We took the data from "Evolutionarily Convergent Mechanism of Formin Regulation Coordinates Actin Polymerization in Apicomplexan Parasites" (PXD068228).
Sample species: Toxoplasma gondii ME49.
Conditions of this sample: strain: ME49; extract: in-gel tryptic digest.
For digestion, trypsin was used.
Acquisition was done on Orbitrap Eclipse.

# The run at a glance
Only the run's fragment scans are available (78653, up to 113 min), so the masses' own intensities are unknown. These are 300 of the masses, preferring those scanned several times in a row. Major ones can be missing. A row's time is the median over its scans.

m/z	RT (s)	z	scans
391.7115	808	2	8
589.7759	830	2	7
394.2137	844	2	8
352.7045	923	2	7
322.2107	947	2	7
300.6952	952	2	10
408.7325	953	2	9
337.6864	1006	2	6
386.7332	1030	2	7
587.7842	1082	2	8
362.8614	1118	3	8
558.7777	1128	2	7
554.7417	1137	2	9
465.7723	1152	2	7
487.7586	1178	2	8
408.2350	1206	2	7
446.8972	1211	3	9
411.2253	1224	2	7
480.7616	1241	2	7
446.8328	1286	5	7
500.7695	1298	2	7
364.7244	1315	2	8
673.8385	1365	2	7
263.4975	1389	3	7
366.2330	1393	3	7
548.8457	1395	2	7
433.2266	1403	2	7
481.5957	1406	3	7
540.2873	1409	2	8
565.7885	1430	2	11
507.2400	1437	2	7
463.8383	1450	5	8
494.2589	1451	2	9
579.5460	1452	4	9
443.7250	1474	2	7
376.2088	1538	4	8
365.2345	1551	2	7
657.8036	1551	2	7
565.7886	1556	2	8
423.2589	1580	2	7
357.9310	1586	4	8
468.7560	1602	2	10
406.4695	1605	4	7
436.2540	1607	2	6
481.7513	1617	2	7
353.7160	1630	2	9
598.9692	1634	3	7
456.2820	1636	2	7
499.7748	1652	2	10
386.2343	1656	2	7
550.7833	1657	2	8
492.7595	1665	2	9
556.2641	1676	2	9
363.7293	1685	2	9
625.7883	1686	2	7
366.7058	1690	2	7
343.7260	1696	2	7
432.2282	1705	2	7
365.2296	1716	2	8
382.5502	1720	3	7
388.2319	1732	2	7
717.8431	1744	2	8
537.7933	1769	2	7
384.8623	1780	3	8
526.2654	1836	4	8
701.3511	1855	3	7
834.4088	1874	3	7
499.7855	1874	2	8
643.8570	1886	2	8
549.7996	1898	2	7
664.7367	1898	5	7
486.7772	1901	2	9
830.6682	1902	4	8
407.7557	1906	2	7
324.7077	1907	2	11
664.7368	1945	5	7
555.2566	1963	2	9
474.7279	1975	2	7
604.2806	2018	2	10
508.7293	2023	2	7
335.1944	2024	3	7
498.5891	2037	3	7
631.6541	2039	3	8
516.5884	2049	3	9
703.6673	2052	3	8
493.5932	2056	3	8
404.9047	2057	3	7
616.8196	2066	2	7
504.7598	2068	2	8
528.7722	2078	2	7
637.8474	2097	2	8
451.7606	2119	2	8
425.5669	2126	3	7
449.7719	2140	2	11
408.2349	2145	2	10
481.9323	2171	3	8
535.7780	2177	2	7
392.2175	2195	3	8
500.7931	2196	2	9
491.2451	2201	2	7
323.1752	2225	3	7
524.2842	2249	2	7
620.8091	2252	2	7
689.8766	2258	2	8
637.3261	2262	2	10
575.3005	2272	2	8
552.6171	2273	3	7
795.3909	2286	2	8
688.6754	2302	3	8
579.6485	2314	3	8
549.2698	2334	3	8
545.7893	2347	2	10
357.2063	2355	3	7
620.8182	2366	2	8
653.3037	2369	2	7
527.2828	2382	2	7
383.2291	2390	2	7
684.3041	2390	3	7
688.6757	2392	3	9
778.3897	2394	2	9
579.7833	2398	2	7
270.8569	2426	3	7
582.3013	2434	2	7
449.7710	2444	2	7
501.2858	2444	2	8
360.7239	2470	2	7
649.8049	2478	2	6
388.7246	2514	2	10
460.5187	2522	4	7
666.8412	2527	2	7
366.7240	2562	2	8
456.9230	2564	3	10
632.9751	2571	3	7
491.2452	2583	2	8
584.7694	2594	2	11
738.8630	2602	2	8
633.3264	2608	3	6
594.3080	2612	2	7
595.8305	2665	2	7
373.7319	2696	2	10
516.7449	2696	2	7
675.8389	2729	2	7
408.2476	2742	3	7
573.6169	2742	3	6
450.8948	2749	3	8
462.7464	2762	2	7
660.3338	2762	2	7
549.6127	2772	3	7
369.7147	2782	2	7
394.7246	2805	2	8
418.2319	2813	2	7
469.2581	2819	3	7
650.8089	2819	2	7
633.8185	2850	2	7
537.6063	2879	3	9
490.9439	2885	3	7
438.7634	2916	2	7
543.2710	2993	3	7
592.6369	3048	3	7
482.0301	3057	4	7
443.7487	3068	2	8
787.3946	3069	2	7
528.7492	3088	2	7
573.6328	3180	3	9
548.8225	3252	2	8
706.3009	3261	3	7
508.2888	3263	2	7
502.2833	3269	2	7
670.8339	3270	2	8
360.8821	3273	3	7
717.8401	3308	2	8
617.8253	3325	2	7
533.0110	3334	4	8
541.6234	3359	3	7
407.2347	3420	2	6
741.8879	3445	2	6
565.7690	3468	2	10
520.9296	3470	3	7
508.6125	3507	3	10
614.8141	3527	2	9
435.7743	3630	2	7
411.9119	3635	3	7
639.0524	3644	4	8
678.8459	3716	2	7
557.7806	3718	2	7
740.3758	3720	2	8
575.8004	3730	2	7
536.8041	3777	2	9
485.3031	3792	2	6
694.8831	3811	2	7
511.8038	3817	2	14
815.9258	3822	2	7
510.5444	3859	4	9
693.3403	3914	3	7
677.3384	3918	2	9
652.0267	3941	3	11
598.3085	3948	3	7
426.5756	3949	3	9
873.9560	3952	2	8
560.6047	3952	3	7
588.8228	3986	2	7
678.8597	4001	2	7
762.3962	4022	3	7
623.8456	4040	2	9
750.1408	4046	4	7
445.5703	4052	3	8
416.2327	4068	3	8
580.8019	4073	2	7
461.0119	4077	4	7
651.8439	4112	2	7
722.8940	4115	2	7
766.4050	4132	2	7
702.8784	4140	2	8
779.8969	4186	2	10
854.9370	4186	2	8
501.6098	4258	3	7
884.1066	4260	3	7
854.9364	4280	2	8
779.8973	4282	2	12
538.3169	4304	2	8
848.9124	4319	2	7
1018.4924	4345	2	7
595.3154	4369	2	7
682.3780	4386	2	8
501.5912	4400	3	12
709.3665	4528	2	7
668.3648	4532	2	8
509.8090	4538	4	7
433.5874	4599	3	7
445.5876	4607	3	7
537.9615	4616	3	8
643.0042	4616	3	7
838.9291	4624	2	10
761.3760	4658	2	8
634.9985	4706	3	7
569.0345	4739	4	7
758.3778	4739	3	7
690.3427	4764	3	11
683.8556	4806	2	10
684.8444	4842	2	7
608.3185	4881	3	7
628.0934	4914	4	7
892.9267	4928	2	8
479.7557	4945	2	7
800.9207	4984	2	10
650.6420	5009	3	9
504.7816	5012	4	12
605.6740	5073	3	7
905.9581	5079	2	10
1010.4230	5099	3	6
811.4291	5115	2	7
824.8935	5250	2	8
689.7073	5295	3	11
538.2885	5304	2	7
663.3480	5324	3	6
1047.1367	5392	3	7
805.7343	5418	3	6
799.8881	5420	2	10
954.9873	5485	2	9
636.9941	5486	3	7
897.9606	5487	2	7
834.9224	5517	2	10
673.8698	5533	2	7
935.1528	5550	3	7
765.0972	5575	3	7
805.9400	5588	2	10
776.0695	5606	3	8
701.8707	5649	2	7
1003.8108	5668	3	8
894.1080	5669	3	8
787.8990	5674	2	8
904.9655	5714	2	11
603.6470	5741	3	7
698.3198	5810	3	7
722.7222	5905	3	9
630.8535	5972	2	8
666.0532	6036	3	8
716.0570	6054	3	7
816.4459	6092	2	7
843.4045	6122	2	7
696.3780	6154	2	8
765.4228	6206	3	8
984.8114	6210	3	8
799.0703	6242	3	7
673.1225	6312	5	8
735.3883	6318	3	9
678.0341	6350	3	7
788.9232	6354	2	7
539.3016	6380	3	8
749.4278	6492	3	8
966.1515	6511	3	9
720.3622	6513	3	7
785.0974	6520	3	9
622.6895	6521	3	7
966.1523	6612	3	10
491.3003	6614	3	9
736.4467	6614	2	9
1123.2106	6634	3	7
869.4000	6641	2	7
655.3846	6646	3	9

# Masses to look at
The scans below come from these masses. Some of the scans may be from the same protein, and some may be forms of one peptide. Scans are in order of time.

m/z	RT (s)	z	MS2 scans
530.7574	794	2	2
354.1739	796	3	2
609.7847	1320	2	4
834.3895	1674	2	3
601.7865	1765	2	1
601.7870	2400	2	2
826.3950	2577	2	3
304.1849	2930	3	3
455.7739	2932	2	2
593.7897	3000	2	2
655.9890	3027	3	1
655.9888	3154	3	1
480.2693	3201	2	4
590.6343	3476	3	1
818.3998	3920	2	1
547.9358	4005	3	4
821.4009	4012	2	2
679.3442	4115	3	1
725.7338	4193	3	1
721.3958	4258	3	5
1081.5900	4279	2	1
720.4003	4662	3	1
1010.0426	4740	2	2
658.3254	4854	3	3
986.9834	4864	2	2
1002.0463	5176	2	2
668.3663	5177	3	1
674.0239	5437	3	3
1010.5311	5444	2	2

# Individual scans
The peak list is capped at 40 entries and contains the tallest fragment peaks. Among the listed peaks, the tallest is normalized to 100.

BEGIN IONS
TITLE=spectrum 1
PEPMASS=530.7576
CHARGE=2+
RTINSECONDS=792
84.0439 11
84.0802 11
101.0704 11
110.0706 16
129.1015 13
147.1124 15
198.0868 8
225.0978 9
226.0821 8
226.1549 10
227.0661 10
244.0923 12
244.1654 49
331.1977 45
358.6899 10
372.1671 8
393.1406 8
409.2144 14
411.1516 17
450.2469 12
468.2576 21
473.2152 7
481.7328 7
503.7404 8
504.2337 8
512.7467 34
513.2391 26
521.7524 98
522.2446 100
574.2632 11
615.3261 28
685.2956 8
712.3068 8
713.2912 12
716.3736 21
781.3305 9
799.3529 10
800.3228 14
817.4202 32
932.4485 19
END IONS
Peak identities:
  147.1124 y1+
  244.1654 y2+
  331.1977 y3+
  468.2576 y4+
  615.3261 y5+
  716.3736 y6+
  358.6899 y6++
  817.4202 y7+
  409.2144 y7++
  932.4485 y8+
  244.0923 b2+
  129.1015 y1-H2O+
  226.1549 y2-H2O+
  450.2469 y4-H2O+
  226.0821 b2-H2O+
  227.0661 b2-NH3+
  712.3068 b6-H2O+
  713.2912 b6-NH3+
  800.3228 b7-NH3+
  101.0704 a1+
  521.7524 p-H2O++
  522.2446 p-NH3++
  225.0978 int(HS)
  372.1671 int(FHS)
  473.2152 int(TFHS)
  84.0439 imm. Q-NH3
  84.0802 imm. K-NH3
  110.0706 imm. H
Sequence: QDTTFHSPK [99%]

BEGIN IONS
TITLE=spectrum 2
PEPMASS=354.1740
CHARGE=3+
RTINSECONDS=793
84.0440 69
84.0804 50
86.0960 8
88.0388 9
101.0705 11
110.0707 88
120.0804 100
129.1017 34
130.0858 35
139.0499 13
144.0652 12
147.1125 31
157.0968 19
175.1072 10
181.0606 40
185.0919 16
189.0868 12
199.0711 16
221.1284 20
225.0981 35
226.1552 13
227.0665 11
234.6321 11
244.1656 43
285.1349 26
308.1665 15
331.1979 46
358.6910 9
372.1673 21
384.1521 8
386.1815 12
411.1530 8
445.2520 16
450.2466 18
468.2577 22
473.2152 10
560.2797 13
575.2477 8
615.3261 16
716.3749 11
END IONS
Same neutral mass as scan 1, at another charge and at about the same time. The peaks in common include scan 1's y1+, y2+, y3+, y4+, y5+, y6+ and y6++.
Peak identities:
  147.1125 y1+
  244.1656 y2+
  331.1979 y3+
  468.2577 y4+
  234.6321 y4++
  615.3261 y5+
  308.1665 y5++
  716.3749 y6+
  358.6910 y6++
  129.1017 y1-H2O+
  130.0858 y1-NH3+
  226.1552 y2-H2O+
  157.0968 y3-H2O++
  450.2466 y4-H2O+
  227.0665 b2-NH3+
  575.2477 b5-H2O+
  101.0705 a1+
  185.0919 int(SP)
  225.0981 int(HS)
  285.1349 int(FH)
  372.1673 int(FHS)
  386.1815 int(TFH)
  473.2152 int(TFHS)
  84.0440 imm. Q-NH3
  84.0804 imm. K-NH3
  88.0388 imm. D
  110.0707 imm. H
  120.0804 imm. F
Sequence: QDTTFHSPK [99%]

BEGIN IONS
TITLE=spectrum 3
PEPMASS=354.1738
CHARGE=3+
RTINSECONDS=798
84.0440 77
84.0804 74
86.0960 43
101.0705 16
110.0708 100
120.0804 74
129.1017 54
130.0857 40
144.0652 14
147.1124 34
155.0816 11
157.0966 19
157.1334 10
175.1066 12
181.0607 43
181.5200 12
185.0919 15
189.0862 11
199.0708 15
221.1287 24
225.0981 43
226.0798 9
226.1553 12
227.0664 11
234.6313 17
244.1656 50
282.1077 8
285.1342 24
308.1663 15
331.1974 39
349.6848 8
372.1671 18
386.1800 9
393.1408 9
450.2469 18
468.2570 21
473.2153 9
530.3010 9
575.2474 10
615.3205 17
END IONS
Same precursor as scan 2 and at about the same time. Recurring here: that scan's y1+, y2+, y3+, y4+, y4++, y5+ and y5++.
Peak identities:
  147.1124 y1+
  244.1656 y2+
  331.1974 y3+
  468.2570 y4+
  234.6313 y4++
  615.3205 y5+
  308.1663 y5++
  129.1017 y1-H2O+
  130.0857 y1-NH3+
  226.1553 y2-H2O+
  157.0966 y3-H2O++
  450.2469 y4-H2O+
  349.6848 y6-H2O++
  226.0798 b2-H2O+
  227.0664 b2-NH3+
  575.2474 b5-H2O+
  101.0705 a1+
  185.0919 int(SP)
  225.0981 int(HS)
  285.1342 int(FH)
  372.1671 int(FHS)
  386.1800 int(TFH)
  473.2153 int(TFHS)
  84.0440 imm. Q-NH3
  84.0804 imm. K-NH3
  110.0708 imm. H
  120.0804 imm. F
Sequence: QDTTFHSPK [99%]

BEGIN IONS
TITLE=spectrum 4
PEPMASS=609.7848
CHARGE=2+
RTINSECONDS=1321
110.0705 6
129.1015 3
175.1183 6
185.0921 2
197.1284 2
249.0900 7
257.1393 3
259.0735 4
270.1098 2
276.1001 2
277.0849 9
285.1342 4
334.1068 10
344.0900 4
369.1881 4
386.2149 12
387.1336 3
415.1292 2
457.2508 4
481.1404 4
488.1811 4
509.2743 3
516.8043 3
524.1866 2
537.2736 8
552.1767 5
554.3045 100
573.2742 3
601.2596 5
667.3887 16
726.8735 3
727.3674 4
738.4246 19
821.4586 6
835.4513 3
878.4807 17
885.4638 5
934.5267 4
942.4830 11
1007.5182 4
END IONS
Peak identities:
  175.1183 y1+
  386.2149 y3+
  457.2508 y4+
  554.3045 y5+
  667.3887 y6+
  738.4246 y7+
  885.4638 y8+
  942.4830 y9+
  277.0849 b2+
  334.1068 b3+
  481.1404 b4+
  552.1767 b5+
  369.1881 y3-NH3+
  537.2736 y5-NH3+
  821.4586 y8-CH4SO+
  878.4807 y9-CH4SO+
  259.0735 b2-H2O+
  270.1098 b3-CH4SO+
  488.1811 b5-CH4SO+
  249.0900 a2+
  524.1866 a5+
  276.1001 int(GM(ox)A)
Sequence: M(ox)EGM(ox)ALPAPNR [99%]

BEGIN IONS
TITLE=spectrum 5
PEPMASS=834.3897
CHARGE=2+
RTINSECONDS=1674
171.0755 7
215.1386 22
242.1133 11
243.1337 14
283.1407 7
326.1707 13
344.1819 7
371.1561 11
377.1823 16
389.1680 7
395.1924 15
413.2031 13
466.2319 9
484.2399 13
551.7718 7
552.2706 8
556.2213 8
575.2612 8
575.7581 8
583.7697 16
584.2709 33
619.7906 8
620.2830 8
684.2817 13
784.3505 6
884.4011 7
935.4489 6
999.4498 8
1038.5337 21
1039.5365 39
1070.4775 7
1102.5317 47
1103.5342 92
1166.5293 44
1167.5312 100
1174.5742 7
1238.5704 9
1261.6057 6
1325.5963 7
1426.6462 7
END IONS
Peak identities:
  556.2213 y4+
  684.2817 y5+
  884.4011 y7+
  1166.5293 y10+
  583.7697 y10++
  243.1337 b2+
  344.1819 b3+
  620.2830 y5-CH4SO+
  1102.5317 y10-CH4SO+
  551.7718 y10-CH4SO++
  575.2612 y10-NH3++
  326.1707 b3-H2O+
  413.2031 b4-H2O+
  484.2399 b5-H2O+
  215.1386 a2+
  283.1407 int(PAN)
  552.2706 y10-CH4SO++ 13C
  575.7581 y10-NH3++ 13C
Sequence: EITSAPANTVQSM(ox)M(ox)R [90%]

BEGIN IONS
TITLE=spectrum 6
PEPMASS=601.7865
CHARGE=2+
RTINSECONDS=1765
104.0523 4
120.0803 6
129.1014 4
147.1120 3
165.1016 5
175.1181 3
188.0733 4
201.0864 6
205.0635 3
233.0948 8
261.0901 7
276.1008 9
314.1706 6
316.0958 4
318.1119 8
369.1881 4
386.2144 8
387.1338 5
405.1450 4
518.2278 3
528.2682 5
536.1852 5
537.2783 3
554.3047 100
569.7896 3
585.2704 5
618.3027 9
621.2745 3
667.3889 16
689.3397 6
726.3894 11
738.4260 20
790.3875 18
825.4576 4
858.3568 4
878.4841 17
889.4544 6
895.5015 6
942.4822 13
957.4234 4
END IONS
Relative to scan 4, this peptide measures about 16.00 Da lighter. Shared peaks include that scan's y1+, y3+, y5+, y6+, y7+ and y9+. Shifted by that mass: scan 4's b2+ to 261.0901, b3+ to 318.1119, b5+ to 536.1852.
Peak identities:
  175.1181 y1+
  386.2144 y3+
  554.3047 y5+
  667.3889 y6+
  738.4260 y7+
  942.4822 y9+
  261.0901 b2+
  318.1119 b3+
  536.1852 b5+
  369.1881 y3-NH3+
  537.2783 y5-NH3+
  878.4841 y9-CH4SO+
  585.2704 b6-CH4SO+
  233.0948 a2+
  569.7896 p-CH4SO++
  205.0635 int(GM(ox))
  276.1008 int(GM(ox)A)
  405.1450 int(EGM(ox)A)
  104.0523 imm. M
Sequence: MEGM(ox)ALPAPNR [99%]

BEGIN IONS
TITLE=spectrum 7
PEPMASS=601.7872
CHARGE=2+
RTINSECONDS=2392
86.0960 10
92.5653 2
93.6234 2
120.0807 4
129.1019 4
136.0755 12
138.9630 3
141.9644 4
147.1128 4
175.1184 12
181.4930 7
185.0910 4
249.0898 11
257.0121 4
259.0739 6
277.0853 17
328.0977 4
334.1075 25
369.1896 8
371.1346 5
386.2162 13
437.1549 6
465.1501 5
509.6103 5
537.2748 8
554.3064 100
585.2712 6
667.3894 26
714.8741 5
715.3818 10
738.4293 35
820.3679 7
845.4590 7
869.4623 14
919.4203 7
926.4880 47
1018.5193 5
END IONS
Same precursor as scan 6, but 10 min later. A modification may sit on another residue here, which would move the fragments between the two sites. Recurring here: that scan's y1+, y3+, y5+, y6+ and y7+.
Peak identities:
  175.1184 y1+
  386.2162 y3+
  554.3064 y5+
  667.3894 y6+
  738.4293 y7+
  869.4623 y8+
  926.4880 y9+
  277.0853 b2+
  334.1075 b3+
  465.1501 b4+
  369.1896 y3-NH3+
  537.2748 y5-NH3+
  259.0739 b2-H2O+
  585.2712 b6-CH4SO+
  249.0898 a2+
  437.1549 a4+
  86.0960 imm. L/I
Sequence: M(ox)EGMALPAPNR [99%]

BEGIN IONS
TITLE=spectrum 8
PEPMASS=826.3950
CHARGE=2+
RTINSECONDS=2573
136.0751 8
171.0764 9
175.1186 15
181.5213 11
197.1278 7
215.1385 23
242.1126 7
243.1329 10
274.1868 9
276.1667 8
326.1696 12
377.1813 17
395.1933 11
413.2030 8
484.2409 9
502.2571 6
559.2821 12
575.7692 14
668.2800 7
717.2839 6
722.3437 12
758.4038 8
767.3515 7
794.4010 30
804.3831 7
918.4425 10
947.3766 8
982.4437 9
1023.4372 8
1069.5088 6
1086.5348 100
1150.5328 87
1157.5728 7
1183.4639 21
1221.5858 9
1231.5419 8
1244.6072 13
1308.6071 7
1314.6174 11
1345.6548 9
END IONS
Against scan 5, this peptide measures about 15.99 Da lighter. The peaks in common include that scan's b2+. Shifted by that mass, divided by the ion's charge: scan 5's y5+ to 668.2800, y10+ to 1150.5328, y10++ to 575.7692.
Peak identities:
  175.1186 y1+
  668.2800 y5+
  767.3515 y6+
  982.4437 y8+
  1150.5328 y10+
  575.7692 y10++
  1308.6071 y12+
  243.1329 b2+
  502.2571 b5+
  918.4425 y8-CH4SO+
  1086.5348 y10-CH4SO+
  1157.5728 y11-CH4SO+
  1244.6072 y12-CH4SO+
  1345.6548 y13-CH4SO+
  326.1696 b3-H2O+
  413.2030 b4-H2O+
  484.2409 b5-H2O+
  215.1385 a2+
Sequence: EITSAPANTVQSM(ox)MR [50%] or EITSAPANTVQSMM(ox)R [45%]
Positional isomers that this scan does not fully resolve.

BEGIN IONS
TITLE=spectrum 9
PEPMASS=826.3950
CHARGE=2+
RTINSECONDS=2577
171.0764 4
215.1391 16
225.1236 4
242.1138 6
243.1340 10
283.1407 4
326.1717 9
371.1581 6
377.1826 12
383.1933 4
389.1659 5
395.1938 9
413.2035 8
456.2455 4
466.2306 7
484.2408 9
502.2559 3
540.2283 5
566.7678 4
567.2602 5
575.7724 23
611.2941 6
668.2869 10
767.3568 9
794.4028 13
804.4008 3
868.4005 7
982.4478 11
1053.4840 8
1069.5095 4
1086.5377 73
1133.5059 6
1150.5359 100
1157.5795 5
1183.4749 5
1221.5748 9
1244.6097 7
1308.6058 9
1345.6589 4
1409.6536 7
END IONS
Against scan 5, this peptide measures about 15.99 Da lighter. Shared peaks include scan 5's b2+. Moved by the same mass, divided by the ion's charge: that scan's y4+ to 540.2283, y5+ to 668.2869, y7+ to 868.4005, y10+ to 1150.5359, y10++ to 575.7724.
Peak identities:
  540.2283 y4+
  668.2869 y5+
  767.3568 y6+
  868.4005 y7+
  982.4478 y8+
  1053.4840 y9+
  1150.5359 y10+
  575.7724 y10++
  1221.5748 y11+
  611.2941 y11++
  1308.6058 y12+
  1409.6536 y13+
  243.1340 b2+
  502.2559 b5+
  804.4008 y7-CH4SO+
  1086.5377 y10-CH4SO+
  1133.5059 y10-NH3+
  566.7678 y10-H2O++
  567.2602 y10-NH3++
  1157.5795 y11-CH4SO+
  1244.6097 y12-CH4SO+
  1345.6589 y13-CH4SO+
  225.1236 b2-H2O+
  326.1717 b3-H2O+
  413.2035 b4-H2O+
  484.2408 b5-H2O+
  215.1391 a2+
  283.1407 int(PAN)
Sequence: EITSAPANTVQSM(ox)MR [50%] or EITSAPANTVQSMM(ox)R [50%]
Positional isomers that this scan does not fully resolve.

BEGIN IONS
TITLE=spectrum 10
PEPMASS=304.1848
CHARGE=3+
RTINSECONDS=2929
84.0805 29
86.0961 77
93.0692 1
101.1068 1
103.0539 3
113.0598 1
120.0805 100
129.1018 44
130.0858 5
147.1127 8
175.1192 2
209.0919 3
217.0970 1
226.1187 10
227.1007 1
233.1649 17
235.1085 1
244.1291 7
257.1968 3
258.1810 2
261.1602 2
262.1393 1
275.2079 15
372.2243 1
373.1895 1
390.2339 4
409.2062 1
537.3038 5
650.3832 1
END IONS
Peak identities:
  147.1127 y1+
  275.2079 y2+
  390.2339 y3+
  537.3038 y4+
  650.3832 y5+
  261.1602 b2+
  129.1018 y1-H2O+
  130.0858 y1-NH3+
  257.1968 y2-H2O+
  258.1810 y2-NH3+
  372.2243 y3-H2O+
  233.1649 a2+
  244.1291 int(DK)
  84.0805 imm. K-NH3
  86.0961 imm. L/I
  101.1068 imm. K
  120.0805 imm. F
Sequence: LFIFDKK [99%]

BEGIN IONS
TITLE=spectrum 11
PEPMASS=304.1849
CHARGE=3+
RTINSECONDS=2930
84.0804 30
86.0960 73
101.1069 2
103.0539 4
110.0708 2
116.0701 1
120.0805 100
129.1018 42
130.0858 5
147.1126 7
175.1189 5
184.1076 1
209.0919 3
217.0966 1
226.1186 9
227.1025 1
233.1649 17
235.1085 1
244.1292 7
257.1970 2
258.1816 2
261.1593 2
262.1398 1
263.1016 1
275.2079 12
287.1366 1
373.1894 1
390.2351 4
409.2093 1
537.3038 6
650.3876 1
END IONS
The same precursor as scan 10 and at about the same time. The peaks in common include scan 10's b2+, y1+, y2+, y3+, y4+ and y5+.
Peak identities:
  147.1126 y1+
  275.2079 y2+
  390.2351 y3+
  537.3038 y4+
  650.3876 y5+
  261.1593 b2+
  129.1018 y1-H2O+
  130.0858 y1-NH3+
  257.1970 y2-H2O+
  258.1816 y2-NH3+
  233.1649 a2+
  235.1085 int(FD-CO)
  244.1292 int(DK)
  263.1016 int(FD)
  84.0804 imm. K-NH3
  86.0960 imm. L/I
  101.1069 imm. K
  120.0805 imm. F
Sequence: LFIFDKK [99%]

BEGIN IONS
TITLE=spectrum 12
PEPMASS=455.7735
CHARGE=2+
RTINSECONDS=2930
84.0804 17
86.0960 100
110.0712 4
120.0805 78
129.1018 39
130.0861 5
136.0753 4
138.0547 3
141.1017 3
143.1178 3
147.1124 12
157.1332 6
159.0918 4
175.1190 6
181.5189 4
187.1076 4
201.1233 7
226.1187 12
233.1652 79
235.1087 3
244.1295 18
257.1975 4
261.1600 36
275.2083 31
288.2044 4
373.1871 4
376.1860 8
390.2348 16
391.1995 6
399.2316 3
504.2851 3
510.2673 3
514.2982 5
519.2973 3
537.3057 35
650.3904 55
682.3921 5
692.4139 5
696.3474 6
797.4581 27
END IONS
The same neutral mass as scan 10, at another charge and at about the same time. Recurring here: that scan's b2+, y1+, y2+, y3+, y4+ and y5+.
Peak identities:
  147.1124 y1+
  275.2083 y2+
  390.2348 y3+
  537.3057 y4+
  650.3904 y5+
  797.4581 y6+
  399.2316 y6++
  261.1600 b2+
  129.1018 y1-H2O+
  130.0861 y1-NH3+
  257.1975 y2-H2O+
  519.2973 y4-H2O+
  233.1652 a2+
  244.1295 int(DK)
  376.1860 int(IFD)
  391.1995 int(FDK)
  504.2851 int(IFDK)
  84.0804 imm. K-NH3
  86.0960 imm. L/I
  120.0805 imm. F
Sequence: LFIFDKK [99%]

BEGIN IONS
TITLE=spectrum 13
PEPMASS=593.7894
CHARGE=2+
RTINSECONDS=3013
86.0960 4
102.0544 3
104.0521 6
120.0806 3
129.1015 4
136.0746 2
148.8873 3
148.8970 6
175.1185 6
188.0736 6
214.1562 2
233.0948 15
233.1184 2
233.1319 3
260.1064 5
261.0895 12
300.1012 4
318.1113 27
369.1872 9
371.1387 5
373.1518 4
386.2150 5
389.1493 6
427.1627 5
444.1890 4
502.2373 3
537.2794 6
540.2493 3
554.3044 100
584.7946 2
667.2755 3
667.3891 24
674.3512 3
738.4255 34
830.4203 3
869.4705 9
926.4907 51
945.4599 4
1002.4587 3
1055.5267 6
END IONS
Against scan 6, the neutral mass is about 15.99 Da lighter. Shared peaks include scan 6's b2+, b3+, y1+, y3+, y5+, y6+ and y7+. Moved by the same mass: scan 6's y9+ to 926.4907.
Peak identities:
  175.1185 y1+
  386.2150 y3+
  554.3044 y5+
  667.3891 y6+
  738.4255 y7+
  869.4705 y8+
  926.4907 y9+
  1055.5267 y10+
  261.0895 b2+
  318.1113 b3+
  369.1872 y3-NH3+
  537.2794 y5-NH3+
  300.1012 b3-H2O+
  233.0948 a2+
  260.1064 int(GMA)
  389.1493 int(EGMA)
  86.0960 imm. L/I
  102.0544 imm. E
  104.0521 imm. M
Sequence: MEGMALPAPNR [99%]

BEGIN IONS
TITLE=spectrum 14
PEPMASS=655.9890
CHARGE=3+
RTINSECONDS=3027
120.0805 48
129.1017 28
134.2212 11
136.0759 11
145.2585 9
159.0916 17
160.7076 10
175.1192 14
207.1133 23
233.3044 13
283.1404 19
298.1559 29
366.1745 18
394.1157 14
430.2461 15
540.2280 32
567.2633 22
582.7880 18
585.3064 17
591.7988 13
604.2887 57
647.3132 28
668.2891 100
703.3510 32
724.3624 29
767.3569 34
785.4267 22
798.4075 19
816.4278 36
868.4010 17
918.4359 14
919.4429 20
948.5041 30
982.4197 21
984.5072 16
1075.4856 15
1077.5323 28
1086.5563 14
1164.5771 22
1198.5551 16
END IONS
Peak identities:
  175.1192 y1+
  540.2280 y4+
  668.2891 y5+
  767.3569 y6+
  868.4010 y7+
  816.4278 b7+
  984.5072 b9+
  604.2887 y5-CH4SO+
  567.2633 y10-NH3++
  298.1559 b2-NH3+
  798.4075 b7-H2O+
  591.7988 b11-NH3++
  283.1404 int(PAN)
  159.0916 imm. W
Sequence: WKEITSAPANTVQSMM(ox)R [45%] or WKEITSAPANTVQSM(ox)MR [45%]
Positional isomers that this scan does not fully resolve.

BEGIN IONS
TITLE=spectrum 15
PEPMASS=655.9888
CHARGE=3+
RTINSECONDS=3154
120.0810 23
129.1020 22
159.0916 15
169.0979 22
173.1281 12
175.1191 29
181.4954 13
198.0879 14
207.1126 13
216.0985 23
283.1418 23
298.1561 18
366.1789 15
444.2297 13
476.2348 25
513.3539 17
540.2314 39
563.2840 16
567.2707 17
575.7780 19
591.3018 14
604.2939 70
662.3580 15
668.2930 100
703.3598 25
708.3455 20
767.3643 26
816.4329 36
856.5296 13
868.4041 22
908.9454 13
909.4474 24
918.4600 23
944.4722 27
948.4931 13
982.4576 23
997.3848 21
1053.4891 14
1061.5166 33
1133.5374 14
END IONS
Peak identities:
  175.1191 y1+
  540.2314 y4+
  668.2930 y5+
  767.3643 y6+
  868.4041 y7+
  982.4576 y8+
  1053.4891 y9+
  575.7780 y10++
  444.2297 b3+
  816.4329 b7+
  476.2348 y4-CH4SO+
  604.2939 y5-CH4SO+
  703.3598 y6-CH4SO+
  918.4600 y8-CH4SO+
  1133.5374 y10-NH3+
  567.2707 y10-NH3++
  298.1561 b2-NH3+
  591.3018 b11-H2O++
  283.1418 int(PAN)
  159.0916 imm. W
Sequence: WKEITSAPANTVQSMM(ox)R [55%] or WKEITSAPANTVQSM(ox)MR [45%]
Positional isomers that this scan does not fully resolve.

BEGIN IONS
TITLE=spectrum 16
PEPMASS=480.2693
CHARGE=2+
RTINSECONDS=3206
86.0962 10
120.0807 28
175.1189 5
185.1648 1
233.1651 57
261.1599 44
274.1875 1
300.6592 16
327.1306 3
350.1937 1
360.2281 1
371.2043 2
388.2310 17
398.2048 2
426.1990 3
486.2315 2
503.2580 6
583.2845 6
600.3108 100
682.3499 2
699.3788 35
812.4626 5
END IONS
Peak identities:
  175.1189 y1+
  274.1875 y2+
  388.2310 y3+
  503.2580 y4+
  600.3108 y5+
  300.6592 y5++
  699.3788 y6+
  350.1937 y6++
  812.4626 y7+
  261.1599 b2+
  360.2281 b3+
  371.2043 y3-NH3+
  486.2315 y4-NH3+
  583.2845 y5-NH3+
  682.3499 y6-NH3+
  233.1651 a2+
  327.1306 int(PDN)
  426.1990 int(VPDN)
  86.0962 imm. L/I
  120.0807 imm. F
Sequence: FLVPDNVR [99%]

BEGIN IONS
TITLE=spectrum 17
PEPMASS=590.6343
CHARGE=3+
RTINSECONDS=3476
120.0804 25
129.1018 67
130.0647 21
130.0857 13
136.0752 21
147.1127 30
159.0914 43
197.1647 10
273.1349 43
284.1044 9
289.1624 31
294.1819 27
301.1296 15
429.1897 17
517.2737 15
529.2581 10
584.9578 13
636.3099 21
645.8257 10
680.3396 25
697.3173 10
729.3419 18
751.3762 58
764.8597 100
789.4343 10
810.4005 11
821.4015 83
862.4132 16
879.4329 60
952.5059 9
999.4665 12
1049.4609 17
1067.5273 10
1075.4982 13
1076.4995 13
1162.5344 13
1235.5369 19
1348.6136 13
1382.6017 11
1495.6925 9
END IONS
Peak identities:
  147.1127 y1+
  294.1819 y2+
  529.2581 y7++
  636.3099 y9++
  729.3419 y11++
  764.8597 y12++
  821.4015 y13++
  645.8257 b11++
  129.1018 y1-H2O+
  130.0857 y1-NH3+
  584.9578 p-NH3+++
  120.0804 imm. F
  136.0752 imm. Y
  159.0914 imm. W
Sequence: KLAADVDREEYWFK [99%]

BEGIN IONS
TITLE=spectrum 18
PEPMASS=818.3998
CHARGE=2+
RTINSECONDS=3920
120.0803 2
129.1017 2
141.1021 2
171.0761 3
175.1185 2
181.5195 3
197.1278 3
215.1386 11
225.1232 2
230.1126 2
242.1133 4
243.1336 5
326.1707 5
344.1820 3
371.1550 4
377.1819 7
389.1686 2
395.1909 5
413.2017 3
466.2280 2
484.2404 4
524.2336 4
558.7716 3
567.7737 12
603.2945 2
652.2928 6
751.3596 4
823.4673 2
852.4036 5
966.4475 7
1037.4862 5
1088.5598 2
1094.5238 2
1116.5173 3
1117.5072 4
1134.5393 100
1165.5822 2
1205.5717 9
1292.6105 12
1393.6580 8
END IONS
Compared with scan 5, the neutral mass is about 31.98 Da lighter. Shared peaks include scan 5's b2+ and b3+. Shifted by that mass, divided by the ion's charge: that scan's y4+ to 524.2336, y5+ to 652.2928, y7+ to 852.4036, y10+ to 1134.5393, y10++ to 567.7737.
Peak identities:
  175.1185 y1+
  524.2336 y4+
  652.2928 y5+
  751.3596 y6+
  852.4036 y7+
  966.4475 y8+
  1037.4862 y9+
  1134.5393 y10+
  567.7737 y10++
  1205.5717 y11+
  603.2945 y11++
  1292.6105 y12+
  1393.6580 y13+
  243.1336 b2+
  344.1820 b3+
  1116.5173 y10-H2O+
  1117.5072 y10-NH3+
  558.7716 y10-H2O++
  225.1232 b2-H2O+
  326.1707 b3-H2O+
  413.2017 b4-H2O+
  484.2404 b5-H2O+
  215.1386 a2+
Sequence: EITSAPANTVQSMMR [99%]

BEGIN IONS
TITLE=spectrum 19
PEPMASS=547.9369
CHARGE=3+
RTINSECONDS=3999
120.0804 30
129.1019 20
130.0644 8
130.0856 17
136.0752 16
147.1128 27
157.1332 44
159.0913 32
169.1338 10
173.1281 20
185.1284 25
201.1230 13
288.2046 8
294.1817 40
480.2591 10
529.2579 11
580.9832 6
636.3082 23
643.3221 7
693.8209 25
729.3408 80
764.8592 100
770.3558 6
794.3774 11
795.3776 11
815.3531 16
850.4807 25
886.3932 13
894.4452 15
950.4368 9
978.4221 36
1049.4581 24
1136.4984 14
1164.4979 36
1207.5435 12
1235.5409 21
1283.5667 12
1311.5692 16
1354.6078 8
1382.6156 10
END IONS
Relative to scan 17, this peptide measures about 128.09 Da lighter. Shared peaks include scan 17's y1+, y2+, y7++, y9++, y11++ and y12++.
Peak identities:
  147.1128 y1+
  294.1817 y2+
  480.2591 y3+
  643.3221 y4+
  529.2579 y7++
  636.3082 y9++
  693.8209 y10++
  729.3408 y11++
  764.8592 y12++
  185.1284 b2+
  129.1019 y1-H2O+
  130.0856 y1-NH3+
  157.1332 a2+
  120.0804 imm. F
  136.0752 imm. Y
  159.0913 imm. W
Sequence: LAADVDREEYWFK [99%]

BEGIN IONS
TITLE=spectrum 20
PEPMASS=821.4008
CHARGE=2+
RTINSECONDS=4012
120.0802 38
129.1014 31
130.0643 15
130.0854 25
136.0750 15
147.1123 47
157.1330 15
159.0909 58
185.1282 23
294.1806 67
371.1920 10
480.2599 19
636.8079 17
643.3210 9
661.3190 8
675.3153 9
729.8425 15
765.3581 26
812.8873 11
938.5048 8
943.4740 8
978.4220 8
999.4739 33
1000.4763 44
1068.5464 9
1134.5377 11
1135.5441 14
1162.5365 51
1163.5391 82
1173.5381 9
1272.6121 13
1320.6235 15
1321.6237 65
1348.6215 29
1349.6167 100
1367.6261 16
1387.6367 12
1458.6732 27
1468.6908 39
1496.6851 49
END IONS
Same neutral mass as scan 19, in a different charge state and at about the same time. Shared peaks include that scan's b2+, y1+, y2+, y3+ and y4+.
Peak identities:
  147.1123 y1+
  294.1806 y2+
  480.2599 y3+
  643.3210 y4+
  185.1282 b2+
  371.1920 b4+
  999.4739 b9+
  1162.5365 b10+
  1348.6215 b11+
  129.1014 y1-H2O+
  130.0854 y1-NH3+
  157.1330 a2+
  1134.5377 a10+
  1320.6235 a11+
  812.8873 p-NH3++
  120.0802 imm. F
  136.0750 imm. Y
  159.0909 imm. W
  1135.5441 a10+ 13C
Sequence: LAADVDREEYWFK [99%]

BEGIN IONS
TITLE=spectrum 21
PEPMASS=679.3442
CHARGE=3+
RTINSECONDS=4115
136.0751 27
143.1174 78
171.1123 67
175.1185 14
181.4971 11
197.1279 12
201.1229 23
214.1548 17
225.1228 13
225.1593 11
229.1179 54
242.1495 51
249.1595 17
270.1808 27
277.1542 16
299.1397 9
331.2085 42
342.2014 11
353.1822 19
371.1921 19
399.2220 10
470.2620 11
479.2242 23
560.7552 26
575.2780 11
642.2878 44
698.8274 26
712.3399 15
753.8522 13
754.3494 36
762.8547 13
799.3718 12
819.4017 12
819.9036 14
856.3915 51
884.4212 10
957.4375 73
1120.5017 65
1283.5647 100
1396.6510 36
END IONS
Peak identities:
  175.1185 y1+
  331.2085 y3+
  575.2780 y5+
  712.3399 y6+
  799.3718 y7+
  856.3915 y8+
  957.4375 y9+
  479.2242 y9++
  1120.5017 y10+
  560.7552 y10++
  1283.5647 y11+
  642.2878 y11++
  1396.6510 y12+
  698.8274 y12++
  762.8547 y13++
  819.4017 y14++
  171.1123 b2+
  270.1808 b3+
  399.2220 b4+
  753.8522 y13-H2O++
  754.3494 y13-NH3++
  143.1174 a2+
  201.1229 int(VE-CO)
  214.1548 int(LQ-CO)
  229.1179 int(VE)
  242.1495 int(LQ)
  249.1595 int(IY-CO)
  277.1542 int(IY)
  342.2014 int(VEL)
  353.1822 int(ELQ-H2O)
  371.1921 int(ELQ)
  470.2620 int(VELQ)
  136.0751 imm. Y
  819.9036 y14++ 13C
Sequence: AVVELQIYYTGSHEDGVR [99%]

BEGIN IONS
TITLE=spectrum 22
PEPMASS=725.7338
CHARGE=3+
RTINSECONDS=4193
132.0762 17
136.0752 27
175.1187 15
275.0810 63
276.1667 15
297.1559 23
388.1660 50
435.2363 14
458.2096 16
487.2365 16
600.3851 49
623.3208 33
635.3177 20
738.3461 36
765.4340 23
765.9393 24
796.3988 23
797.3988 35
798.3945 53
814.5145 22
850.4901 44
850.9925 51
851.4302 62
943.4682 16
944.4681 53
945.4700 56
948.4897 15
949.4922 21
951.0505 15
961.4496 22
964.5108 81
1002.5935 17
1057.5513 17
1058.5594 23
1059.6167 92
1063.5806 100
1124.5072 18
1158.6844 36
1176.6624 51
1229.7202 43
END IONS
Peak identities:
  175.1187 y1+
  600.3851 y5+
  814.5145 y7+
  1002.5935 y9+
  1059.6167 y10+
  1158.6844 y11+
  1229.7202 y12+
  765.4340 y16++
  850.4901 y18++
  458.2096 b5-H2O+
  765.9393 y16++ 13C
  850.9925 y18++ 13C
Sequence: AGM(ox)SLGLGSGVAVGSTTLPTVKR [90%]

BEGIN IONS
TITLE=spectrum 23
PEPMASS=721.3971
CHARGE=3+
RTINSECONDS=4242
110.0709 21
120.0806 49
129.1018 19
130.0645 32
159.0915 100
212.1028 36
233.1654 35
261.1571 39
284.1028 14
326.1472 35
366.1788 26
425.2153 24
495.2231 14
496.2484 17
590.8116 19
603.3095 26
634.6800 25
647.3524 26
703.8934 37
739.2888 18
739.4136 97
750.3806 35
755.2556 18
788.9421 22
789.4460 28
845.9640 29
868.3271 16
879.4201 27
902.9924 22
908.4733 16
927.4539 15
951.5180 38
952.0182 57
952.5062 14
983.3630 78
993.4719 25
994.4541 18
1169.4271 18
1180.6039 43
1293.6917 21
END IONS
Peak identities:
  927.4539 y10+
  1180.6039 y12+
  590.8116 y12++
  1293.6917 y13+
  647.3524 y13++
  703.8934 y14++
  739.4136 y15++
  788.9421 y16++
  845.9640 y17++
  902.9924 y18++
  951.5180 y19++
  634.6800 y19+++
  261.1571 b2+
  129.1018 y1-H2O+
  233.1654 a2+
  326.1472 int(PNN)
  425.2153 int(PNNV)
  120.0806 imm. F
  789.4460 y16++ 13C
  952.0182 y19++ 13C
Sequence: FLPNNVAILPRPPGSGQGAEK [90%]

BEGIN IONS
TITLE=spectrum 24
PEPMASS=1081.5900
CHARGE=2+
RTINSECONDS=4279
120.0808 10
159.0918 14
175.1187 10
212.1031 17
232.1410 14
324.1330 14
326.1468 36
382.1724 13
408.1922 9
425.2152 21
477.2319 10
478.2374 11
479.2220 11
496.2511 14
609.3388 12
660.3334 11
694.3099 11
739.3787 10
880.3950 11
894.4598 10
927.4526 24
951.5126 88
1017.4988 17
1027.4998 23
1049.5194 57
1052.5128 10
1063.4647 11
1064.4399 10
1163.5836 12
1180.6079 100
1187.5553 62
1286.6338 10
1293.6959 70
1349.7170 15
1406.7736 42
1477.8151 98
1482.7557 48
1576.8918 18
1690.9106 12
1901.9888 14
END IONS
Same neutral mass as scan 23, at another charge. Shared peaks include scan 23's y10+, y12+, y13+ and y19++.
Peak identities:
  927.4526 y10+
  1180.6079 y12+
  1293.6959 y13+
  1406.7736 y14+
  1477.8151 y15+
  1576.8918 y16+
  1690.9106 y17+
  1901.9888 y19+
  951.5126 y19++
  1163.5836 y12-NH3+
  894.4598 y18-NH3++
  739.3787 b7-NH3+
  212.1031 int(PN)
  326.1468 int(PNN)
  425.2152 int(PNNV)
  496.2511 int(PNNVA)
  609.3388 int(PNNVAI)
  120.0808 imm. F
Sequence: FLPNNVAILPRPPGSGQGAEK [90%]

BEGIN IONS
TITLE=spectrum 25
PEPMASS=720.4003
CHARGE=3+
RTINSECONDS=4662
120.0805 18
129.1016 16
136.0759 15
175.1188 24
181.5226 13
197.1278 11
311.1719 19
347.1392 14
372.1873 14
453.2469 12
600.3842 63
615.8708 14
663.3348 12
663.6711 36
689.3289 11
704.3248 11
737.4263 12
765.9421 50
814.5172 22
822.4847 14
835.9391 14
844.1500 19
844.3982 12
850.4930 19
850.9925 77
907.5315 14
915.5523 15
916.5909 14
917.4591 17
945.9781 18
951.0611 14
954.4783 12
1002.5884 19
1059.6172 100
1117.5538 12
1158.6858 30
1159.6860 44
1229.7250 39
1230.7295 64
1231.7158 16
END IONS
Against scan 22, this peptide measures about 16.00 Da lighter. Shared peaks include that scan's y1+, y5+, y7+, y9+, y10+, y11+, y12+ and y18++.
Peak identities:
  175.1188 y1+
  600.3842 y5+
  814.5172 y7+
  1002.5884 y9+
  1059.6172 y10+
  1158.6858 y11+
  1229.7250 y12+
  850.4930 y18++
  347.1392 b4+
Sequence: AGMSLGLGSGVAVGSTTLPTVKR [90%]

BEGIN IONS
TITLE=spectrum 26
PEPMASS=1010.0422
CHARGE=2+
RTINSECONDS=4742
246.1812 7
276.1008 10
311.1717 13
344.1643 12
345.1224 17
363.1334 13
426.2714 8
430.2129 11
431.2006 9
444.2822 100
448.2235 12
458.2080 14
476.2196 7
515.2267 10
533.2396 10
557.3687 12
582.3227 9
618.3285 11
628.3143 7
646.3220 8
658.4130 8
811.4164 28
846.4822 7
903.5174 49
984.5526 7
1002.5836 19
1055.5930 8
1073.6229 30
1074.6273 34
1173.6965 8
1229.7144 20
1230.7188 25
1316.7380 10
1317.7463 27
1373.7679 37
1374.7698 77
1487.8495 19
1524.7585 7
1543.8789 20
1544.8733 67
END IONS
Against scan 22, the neutral mass is about 156.11 Da lighter. Shifted by that mass: that scan's y5+ to 444.2822 (y4+ here), y7+ to 658.4130 (y6+ here), y9+ to 846.4822 (y8+ here), y10+ to 903.5174 (y9+ here), y11+ to 1002.5836 (y10+ here).
Peak identities:
  246.1812 y2+
  444.2822 y4+
  557.3687 y5+
  658.4130 y6+
  846.4822 y8+
  903.5174 y9+
  1002.5836 y10+
  1073.6229 y11+
  1229.7144 y13+
  1316.7380 y14+
  1373.7679 y15+
  1543.8789 y17+
  276.1008 b3+
  363.1334 b4+
  476.2196 b5+
  533.2396 b6+
  646.3220 b7+
  426.2714 y4-H2O+
  345.1224 b4-H2O+
  458.2080 b5-H2O+
  515.2267 b6-H2O+
  582.3227 b7-CH4SO+
  628.3143 b7-H2O+
  448.2235 a5+
  618.3285 a7+
  1074.6273 y11+ 13C
  1230.7188 y13+ 13C
Sequence: AGM(ox)SLGLGSGVAVGSTTLPTVK [99%]

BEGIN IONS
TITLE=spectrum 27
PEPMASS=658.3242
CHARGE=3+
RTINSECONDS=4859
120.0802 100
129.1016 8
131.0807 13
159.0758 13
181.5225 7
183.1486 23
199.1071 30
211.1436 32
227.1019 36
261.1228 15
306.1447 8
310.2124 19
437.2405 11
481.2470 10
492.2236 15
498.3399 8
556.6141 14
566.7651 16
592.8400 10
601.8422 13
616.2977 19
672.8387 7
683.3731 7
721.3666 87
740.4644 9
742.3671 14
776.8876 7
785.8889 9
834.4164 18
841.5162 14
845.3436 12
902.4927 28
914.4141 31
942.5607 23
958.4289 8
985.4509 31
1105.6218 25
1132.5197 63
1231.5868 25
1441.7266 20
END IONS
Peak identities:
  131.0807 y2++
  492.2236 y4+
  914.4141 y8+
  985.4509 y9+
  1132.5197 y10+
  566.7651 y10++
  616.2977 y11++
  672.8387 y12++
  1441.7266 y13+
  721.3666 y13++
  785.8889 y14++
  834.4164 y15++
  556.6141 y15+++
  159.0758 b2+
  306.1447 b3+
  129.1016 y1-H2O+
  776.8876 y14-H2O++
  199.1071 int(PE-CO)
  227.1019 int(PE)
  310.2124 int(PLV)
  437.2405 int(PEPL)
  683.3731 int(PEPLVF)
  120.0802 imm. F
Sequence: SAFPEPLVFAGDHIC(cam)ANK [99%]
Likely interfering peptide: LPYTTLEPIIR, 2+, precursor 658.38. Ions: b2+ 211.1436, y4+ 498.3399, y6+ 740.4644, y7+ 841.5162, y8+ 942.5607, y9+ 1105.6218

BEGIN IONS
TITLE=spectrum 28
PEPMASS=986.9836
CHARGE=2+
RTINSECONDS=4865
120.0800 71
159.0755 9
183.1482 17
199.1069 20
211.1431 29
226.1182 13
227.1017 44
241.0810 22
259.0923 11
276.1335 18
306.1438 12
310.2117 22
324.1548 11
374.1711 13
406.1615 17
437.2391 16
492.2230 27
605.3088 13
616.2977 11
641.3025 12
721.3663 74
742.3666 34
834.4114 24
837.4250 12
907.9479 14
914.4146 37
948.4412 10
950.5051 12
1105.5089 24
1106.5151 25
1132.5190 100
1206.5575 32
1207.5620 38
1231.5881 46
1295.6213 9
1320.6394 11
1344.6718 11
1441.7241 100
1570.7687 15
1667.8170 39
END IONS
Same neutral mass as scan 27, at another charge and at about the same time. Shared peaks include that scan's b3+, y4+, y8+, y10+, y11++, y13+, y13++ and y15++.
Peak identities:
  492.2230 y4+
  605.3088 y5+
  914.4146 y8+
  1132.5190 y10+
  616.2977 y11++
  1344.6718 y12+
  1441.7241 y13+
  721.3663 y13++
  1570.7687 y14+
  1667.8170 y15+
  834.4114 y15++
  907.9479 y16++
  159.0755 b2+
  306.1438 b3+
  1231.5881 b12+
  183.1482 int(PL-CO)
  199.1069 int(PE-CO)
  211.1431 int(PL)
  227.1017 int(PE)
  276.1335 int(FAG)
  310.2117 int(PLV)
  324.1548 int(PEP)
  374.1711 int(FPE)
  437.2391 int(PEPL)
  120.0800 imm. F
Sequence: SAFPEPLVFAGDHIC(cam)ANK [99%]

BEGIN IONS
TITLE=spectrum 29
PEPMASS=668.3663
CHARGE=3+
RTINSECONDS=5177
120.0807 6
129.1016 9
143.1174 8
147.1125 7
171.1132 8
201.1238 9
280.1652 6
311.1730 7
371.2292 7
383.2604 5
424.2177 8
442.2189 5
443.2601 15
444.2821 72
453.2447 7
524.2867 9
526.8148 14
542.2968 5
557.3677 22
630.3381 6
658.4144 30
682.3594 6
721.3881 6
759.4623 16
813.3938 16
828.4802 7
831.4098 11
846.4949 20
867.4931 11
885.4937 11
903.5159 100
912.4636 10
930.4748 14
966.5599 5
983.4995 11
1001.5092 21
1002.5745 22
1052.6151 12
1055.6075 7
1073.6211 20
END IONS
Relative to scan 26, this peptide measures about 15.99 Da lighter. The peaks in common include that scan's y4+, y5+, y6+, y8+, y9+ and y11+.
Peak identities:
  147.1125 y1+
  444.2821 y4+
  557.3677 y5+
  658.4144 y6+
  759.4623 y7+
  846.4949 y8+
  903.5159 y9+
  1073.6211 y11+
  831.4098 b10+
  930.4748 b11+
  1001.5092 b12+
  129.1016 y1-H2O+
  371.2292 y7-H2O++
  828.4802 y8-H2O+
  443.2601 y9-H2O++
  1055.6075 y11-H2O+
  813.3938 b10-H2O+
  912.4636 b11-H2O+
  983.4995 b12-H2O+
  143.1174 int(LG-CO)
  171.1132 int(LG)
  201.1238 int(SL)
Sequence: AGMSLGLGSGVAVGSTTLPTVK [99%]

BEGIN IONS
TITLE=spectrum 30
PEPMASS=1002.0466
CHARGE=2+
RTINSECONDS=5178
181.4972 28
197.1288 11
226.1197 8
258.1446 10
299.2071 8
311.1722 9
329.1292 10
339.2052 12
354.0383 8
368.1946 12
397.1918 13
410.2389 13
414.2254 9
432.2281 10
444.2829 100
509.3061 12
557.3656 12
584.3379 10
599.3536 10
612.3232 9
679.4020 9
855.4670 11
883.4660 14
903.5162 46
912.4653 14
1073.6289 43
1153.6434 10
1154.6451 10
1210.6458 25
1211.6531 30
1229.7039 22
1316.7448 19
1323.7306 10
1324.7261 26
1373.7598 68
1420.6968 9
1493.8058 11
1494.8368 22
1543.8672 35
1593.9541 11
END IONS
Same neutral mass as scan 29, in a different charge state and at about the same time. Recurring here: scan 29's y4+, y5+, y9+ and y11+.
Peak identities:
  444.2829 y4+
  557.3656 y5+
  903.5162 y9+
  1073.6289 y11+
  1229.7039 y13+
  1316.7448 y14+
  1373.7598 y15+
  1543.8672 y17+
  329.1292 b4-H2O+
  612.3232 b7-H2O+
  912.4653 b11-H2O+
  258.1446 int(SLG)
Sequence: AGMSLGLGSGVAVGSTTLPTVK [90%]

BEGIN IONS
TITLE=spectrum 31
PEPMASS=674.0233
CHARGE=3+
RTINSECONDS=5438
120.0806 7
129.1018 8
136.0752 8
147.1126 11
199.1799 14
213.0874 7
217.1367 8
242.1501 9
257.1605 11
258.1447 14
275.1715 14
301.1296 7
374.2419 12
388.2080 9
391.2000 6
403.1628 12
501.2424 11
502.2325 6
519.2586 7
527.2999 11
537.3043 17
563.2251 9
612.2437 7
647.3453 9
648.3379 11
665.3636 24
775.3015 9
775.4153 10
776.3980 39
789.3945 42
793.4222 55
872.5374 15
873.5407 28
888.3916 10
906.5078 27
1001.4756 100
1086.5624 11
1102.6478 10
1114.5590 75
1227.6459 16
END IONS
Peak identities:
  147.1126 y1+
  275.1715 y2+
  374.2419 y3+
  537.3043 y4+
  665.3636 y5+
  793.4222 y6+
  906.5078 y7+
  527.2999 b4+
  789.3945 b6+
  1001.4756 b8+
  501.2424 b8++
  1114.5590 b9+
  1227.6459 b10+
  129.1018 y1-H2O+
  257.1605 y2-H2O+
  258.1447 y2-NH3+
  648.3379 y5-NH3+
  776.3980 y6-NH3+
  199.1799 a2+
  1086.5624 a9+
  213.0874 int(DP)
  242.1501 int(IQ)
  301.1296 int(YH)
  391.2000 int(QYV)
  519.2586 int(QQYV)
  563.2251 int(YHFD)
  120.0806 imm. F
  136.0752 imm. Y
Sequence: LIYHFDPDIIQQYVQK [99%]

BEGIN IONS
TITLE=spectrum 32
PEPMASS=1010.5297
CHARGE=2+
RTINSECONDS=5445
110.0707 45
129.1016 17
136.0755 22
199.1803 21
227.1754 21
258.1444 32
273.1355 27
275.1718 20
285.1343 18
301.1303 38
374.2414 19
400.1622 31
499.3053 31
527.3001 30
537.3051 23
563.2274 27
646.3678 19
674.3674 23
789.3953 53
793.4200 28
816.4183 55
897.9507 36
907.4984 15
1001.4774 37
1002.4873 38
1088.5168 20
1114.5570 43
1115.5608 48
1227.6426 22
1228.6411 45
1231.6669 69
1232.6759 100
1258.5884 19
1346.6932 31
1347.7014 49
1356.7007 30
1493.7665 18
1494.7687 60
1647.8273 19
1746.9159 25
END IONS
The same neutral mass as scan 31, at another charge and at about the same time. Recurring here: that scan's b6+, b8+, b9+, b10+, y2+, y3+, y4+ and y6+.
Peak identities:
  275.1718 y2+
  374.2414 y3+
  537.3051 y4+
  793.4200 y6+
  1231.6669 y10+
  1346.6932 y11+
  1493.7665 y12+
  227.1754 b2+
  527.3001 b4+
  674.3674 b5+
  789.3953 b6+
  1001.4774 b8+
  1114.5570 b9+
  1227.6426 b10+
  129.1016 y1-H2O+
  258.1444 y2-NH3+
  199.1803 a2+
  499.3053 a4+
  646.3678 a5+
  273.1355 int(YH-CO)
  285.1343 int(HF)
  301.1303 int(YH)
  400.1622 int(HFD)
  563.2274 int(YHFD)
  110.0707 imm. H
  136.0755 imm. Y
  1002.4873 b8+ 13C
  1115.5608 b9+ 13C
  1232.6759 y10+ 13C
  1347.7014 y11+ 13C
Sequence: LIYHFDPDIIQQYVQK [99%]

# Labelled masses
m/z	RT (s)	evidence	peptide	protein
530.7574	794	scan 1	QDTTFHSPK	TLN1
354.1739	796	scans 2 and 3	QDTTFHSPK	TLN1
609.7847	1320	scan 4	M(ox)EGM(ox)ALPAPNR	TLN1
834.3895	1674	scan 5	EITSAPANTVQSM(ox)M(ox)R	TLN1
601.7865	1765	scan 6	MEGM(ox)ALPAPNR	TLN1
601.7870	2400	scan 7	M(ox)EGMALPAPNR	TLN1
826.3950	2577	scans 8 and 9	EITSAPANTVQSM(ox)MR (site uncertain)	TLN1
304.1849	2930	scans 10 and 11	LFIFDKK	TLN1
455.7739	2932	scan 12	LFIFDKK	TLN1
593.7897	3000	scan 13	MEGMALPAPNR	TLN1
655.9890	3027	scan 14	WKEITSAPANTVQSMM(ox)R (site uncertain)	TLN1
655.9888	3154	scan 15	WKEITSAPANTVQSMM(ox)R (site uncertain)	TLN1
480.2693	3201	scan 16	FLVPDNVR	TLN1
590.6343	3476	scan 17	KLAADVDREEYWFK	TLN1
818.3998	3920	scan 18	EITSAPANTVQSMMR	TLN1
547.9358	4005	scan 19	LAADVDREEYWFK	TLN1
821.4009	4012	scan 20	LAADVDREEYWFK	TLN1
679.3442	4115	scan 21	AVVELQIYYTGSHEDGVR	TLN1
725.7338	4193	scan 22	AGM(ox)SLGLGSGVAVGSTTLPTVKR	TLN1
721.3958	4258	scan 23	FLPNNVAILPRPPGSGQGAEK	TLN1
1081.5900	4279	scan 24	FLPNNVAILPRPPGSGQGAEK	TLN1
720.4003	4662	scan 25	AGMSLGLGSGVAVGSTTLPTVKR	TLN1
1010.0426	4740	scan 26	AGM(ox)SLGLGSGVAVGSTTLPTVK	TLN1
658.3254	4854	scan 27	SAFPEPLVFAGDHIC(cam)ANK	TLN1
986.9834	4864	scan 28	SAFPEPLVFAGDHIC(cam)ANK	TLN1
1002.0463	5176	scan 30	AGMSLGLGSGVAVGSTTLPTVK	TLN1
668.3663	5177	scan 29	AGMSLGLGSGVAVGSTTLPTVK	TLN1
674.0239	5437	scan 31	LIYHFDPDIIQQYVQK	TLN1
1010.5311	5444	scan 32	LIYHFDPDIIQQYVQK	TLN1

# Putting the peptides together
- Scans 1, 2, 3, 4, 5, 6, 7, 8, 9, 10, 11, 12, 13, 14, 15, 16, 17, 18, 19, 20, 21, 22, 23, 24, 25, 26, 27, 28, 29, 30, 31 and 32: 14 peptides of Rhoptry metalloprotease toxolysin TLN1 (TLN1, S8G9G0). These scans cover residues 478-521, 537-603, 610-636 and 662-684 of its 1645 residues.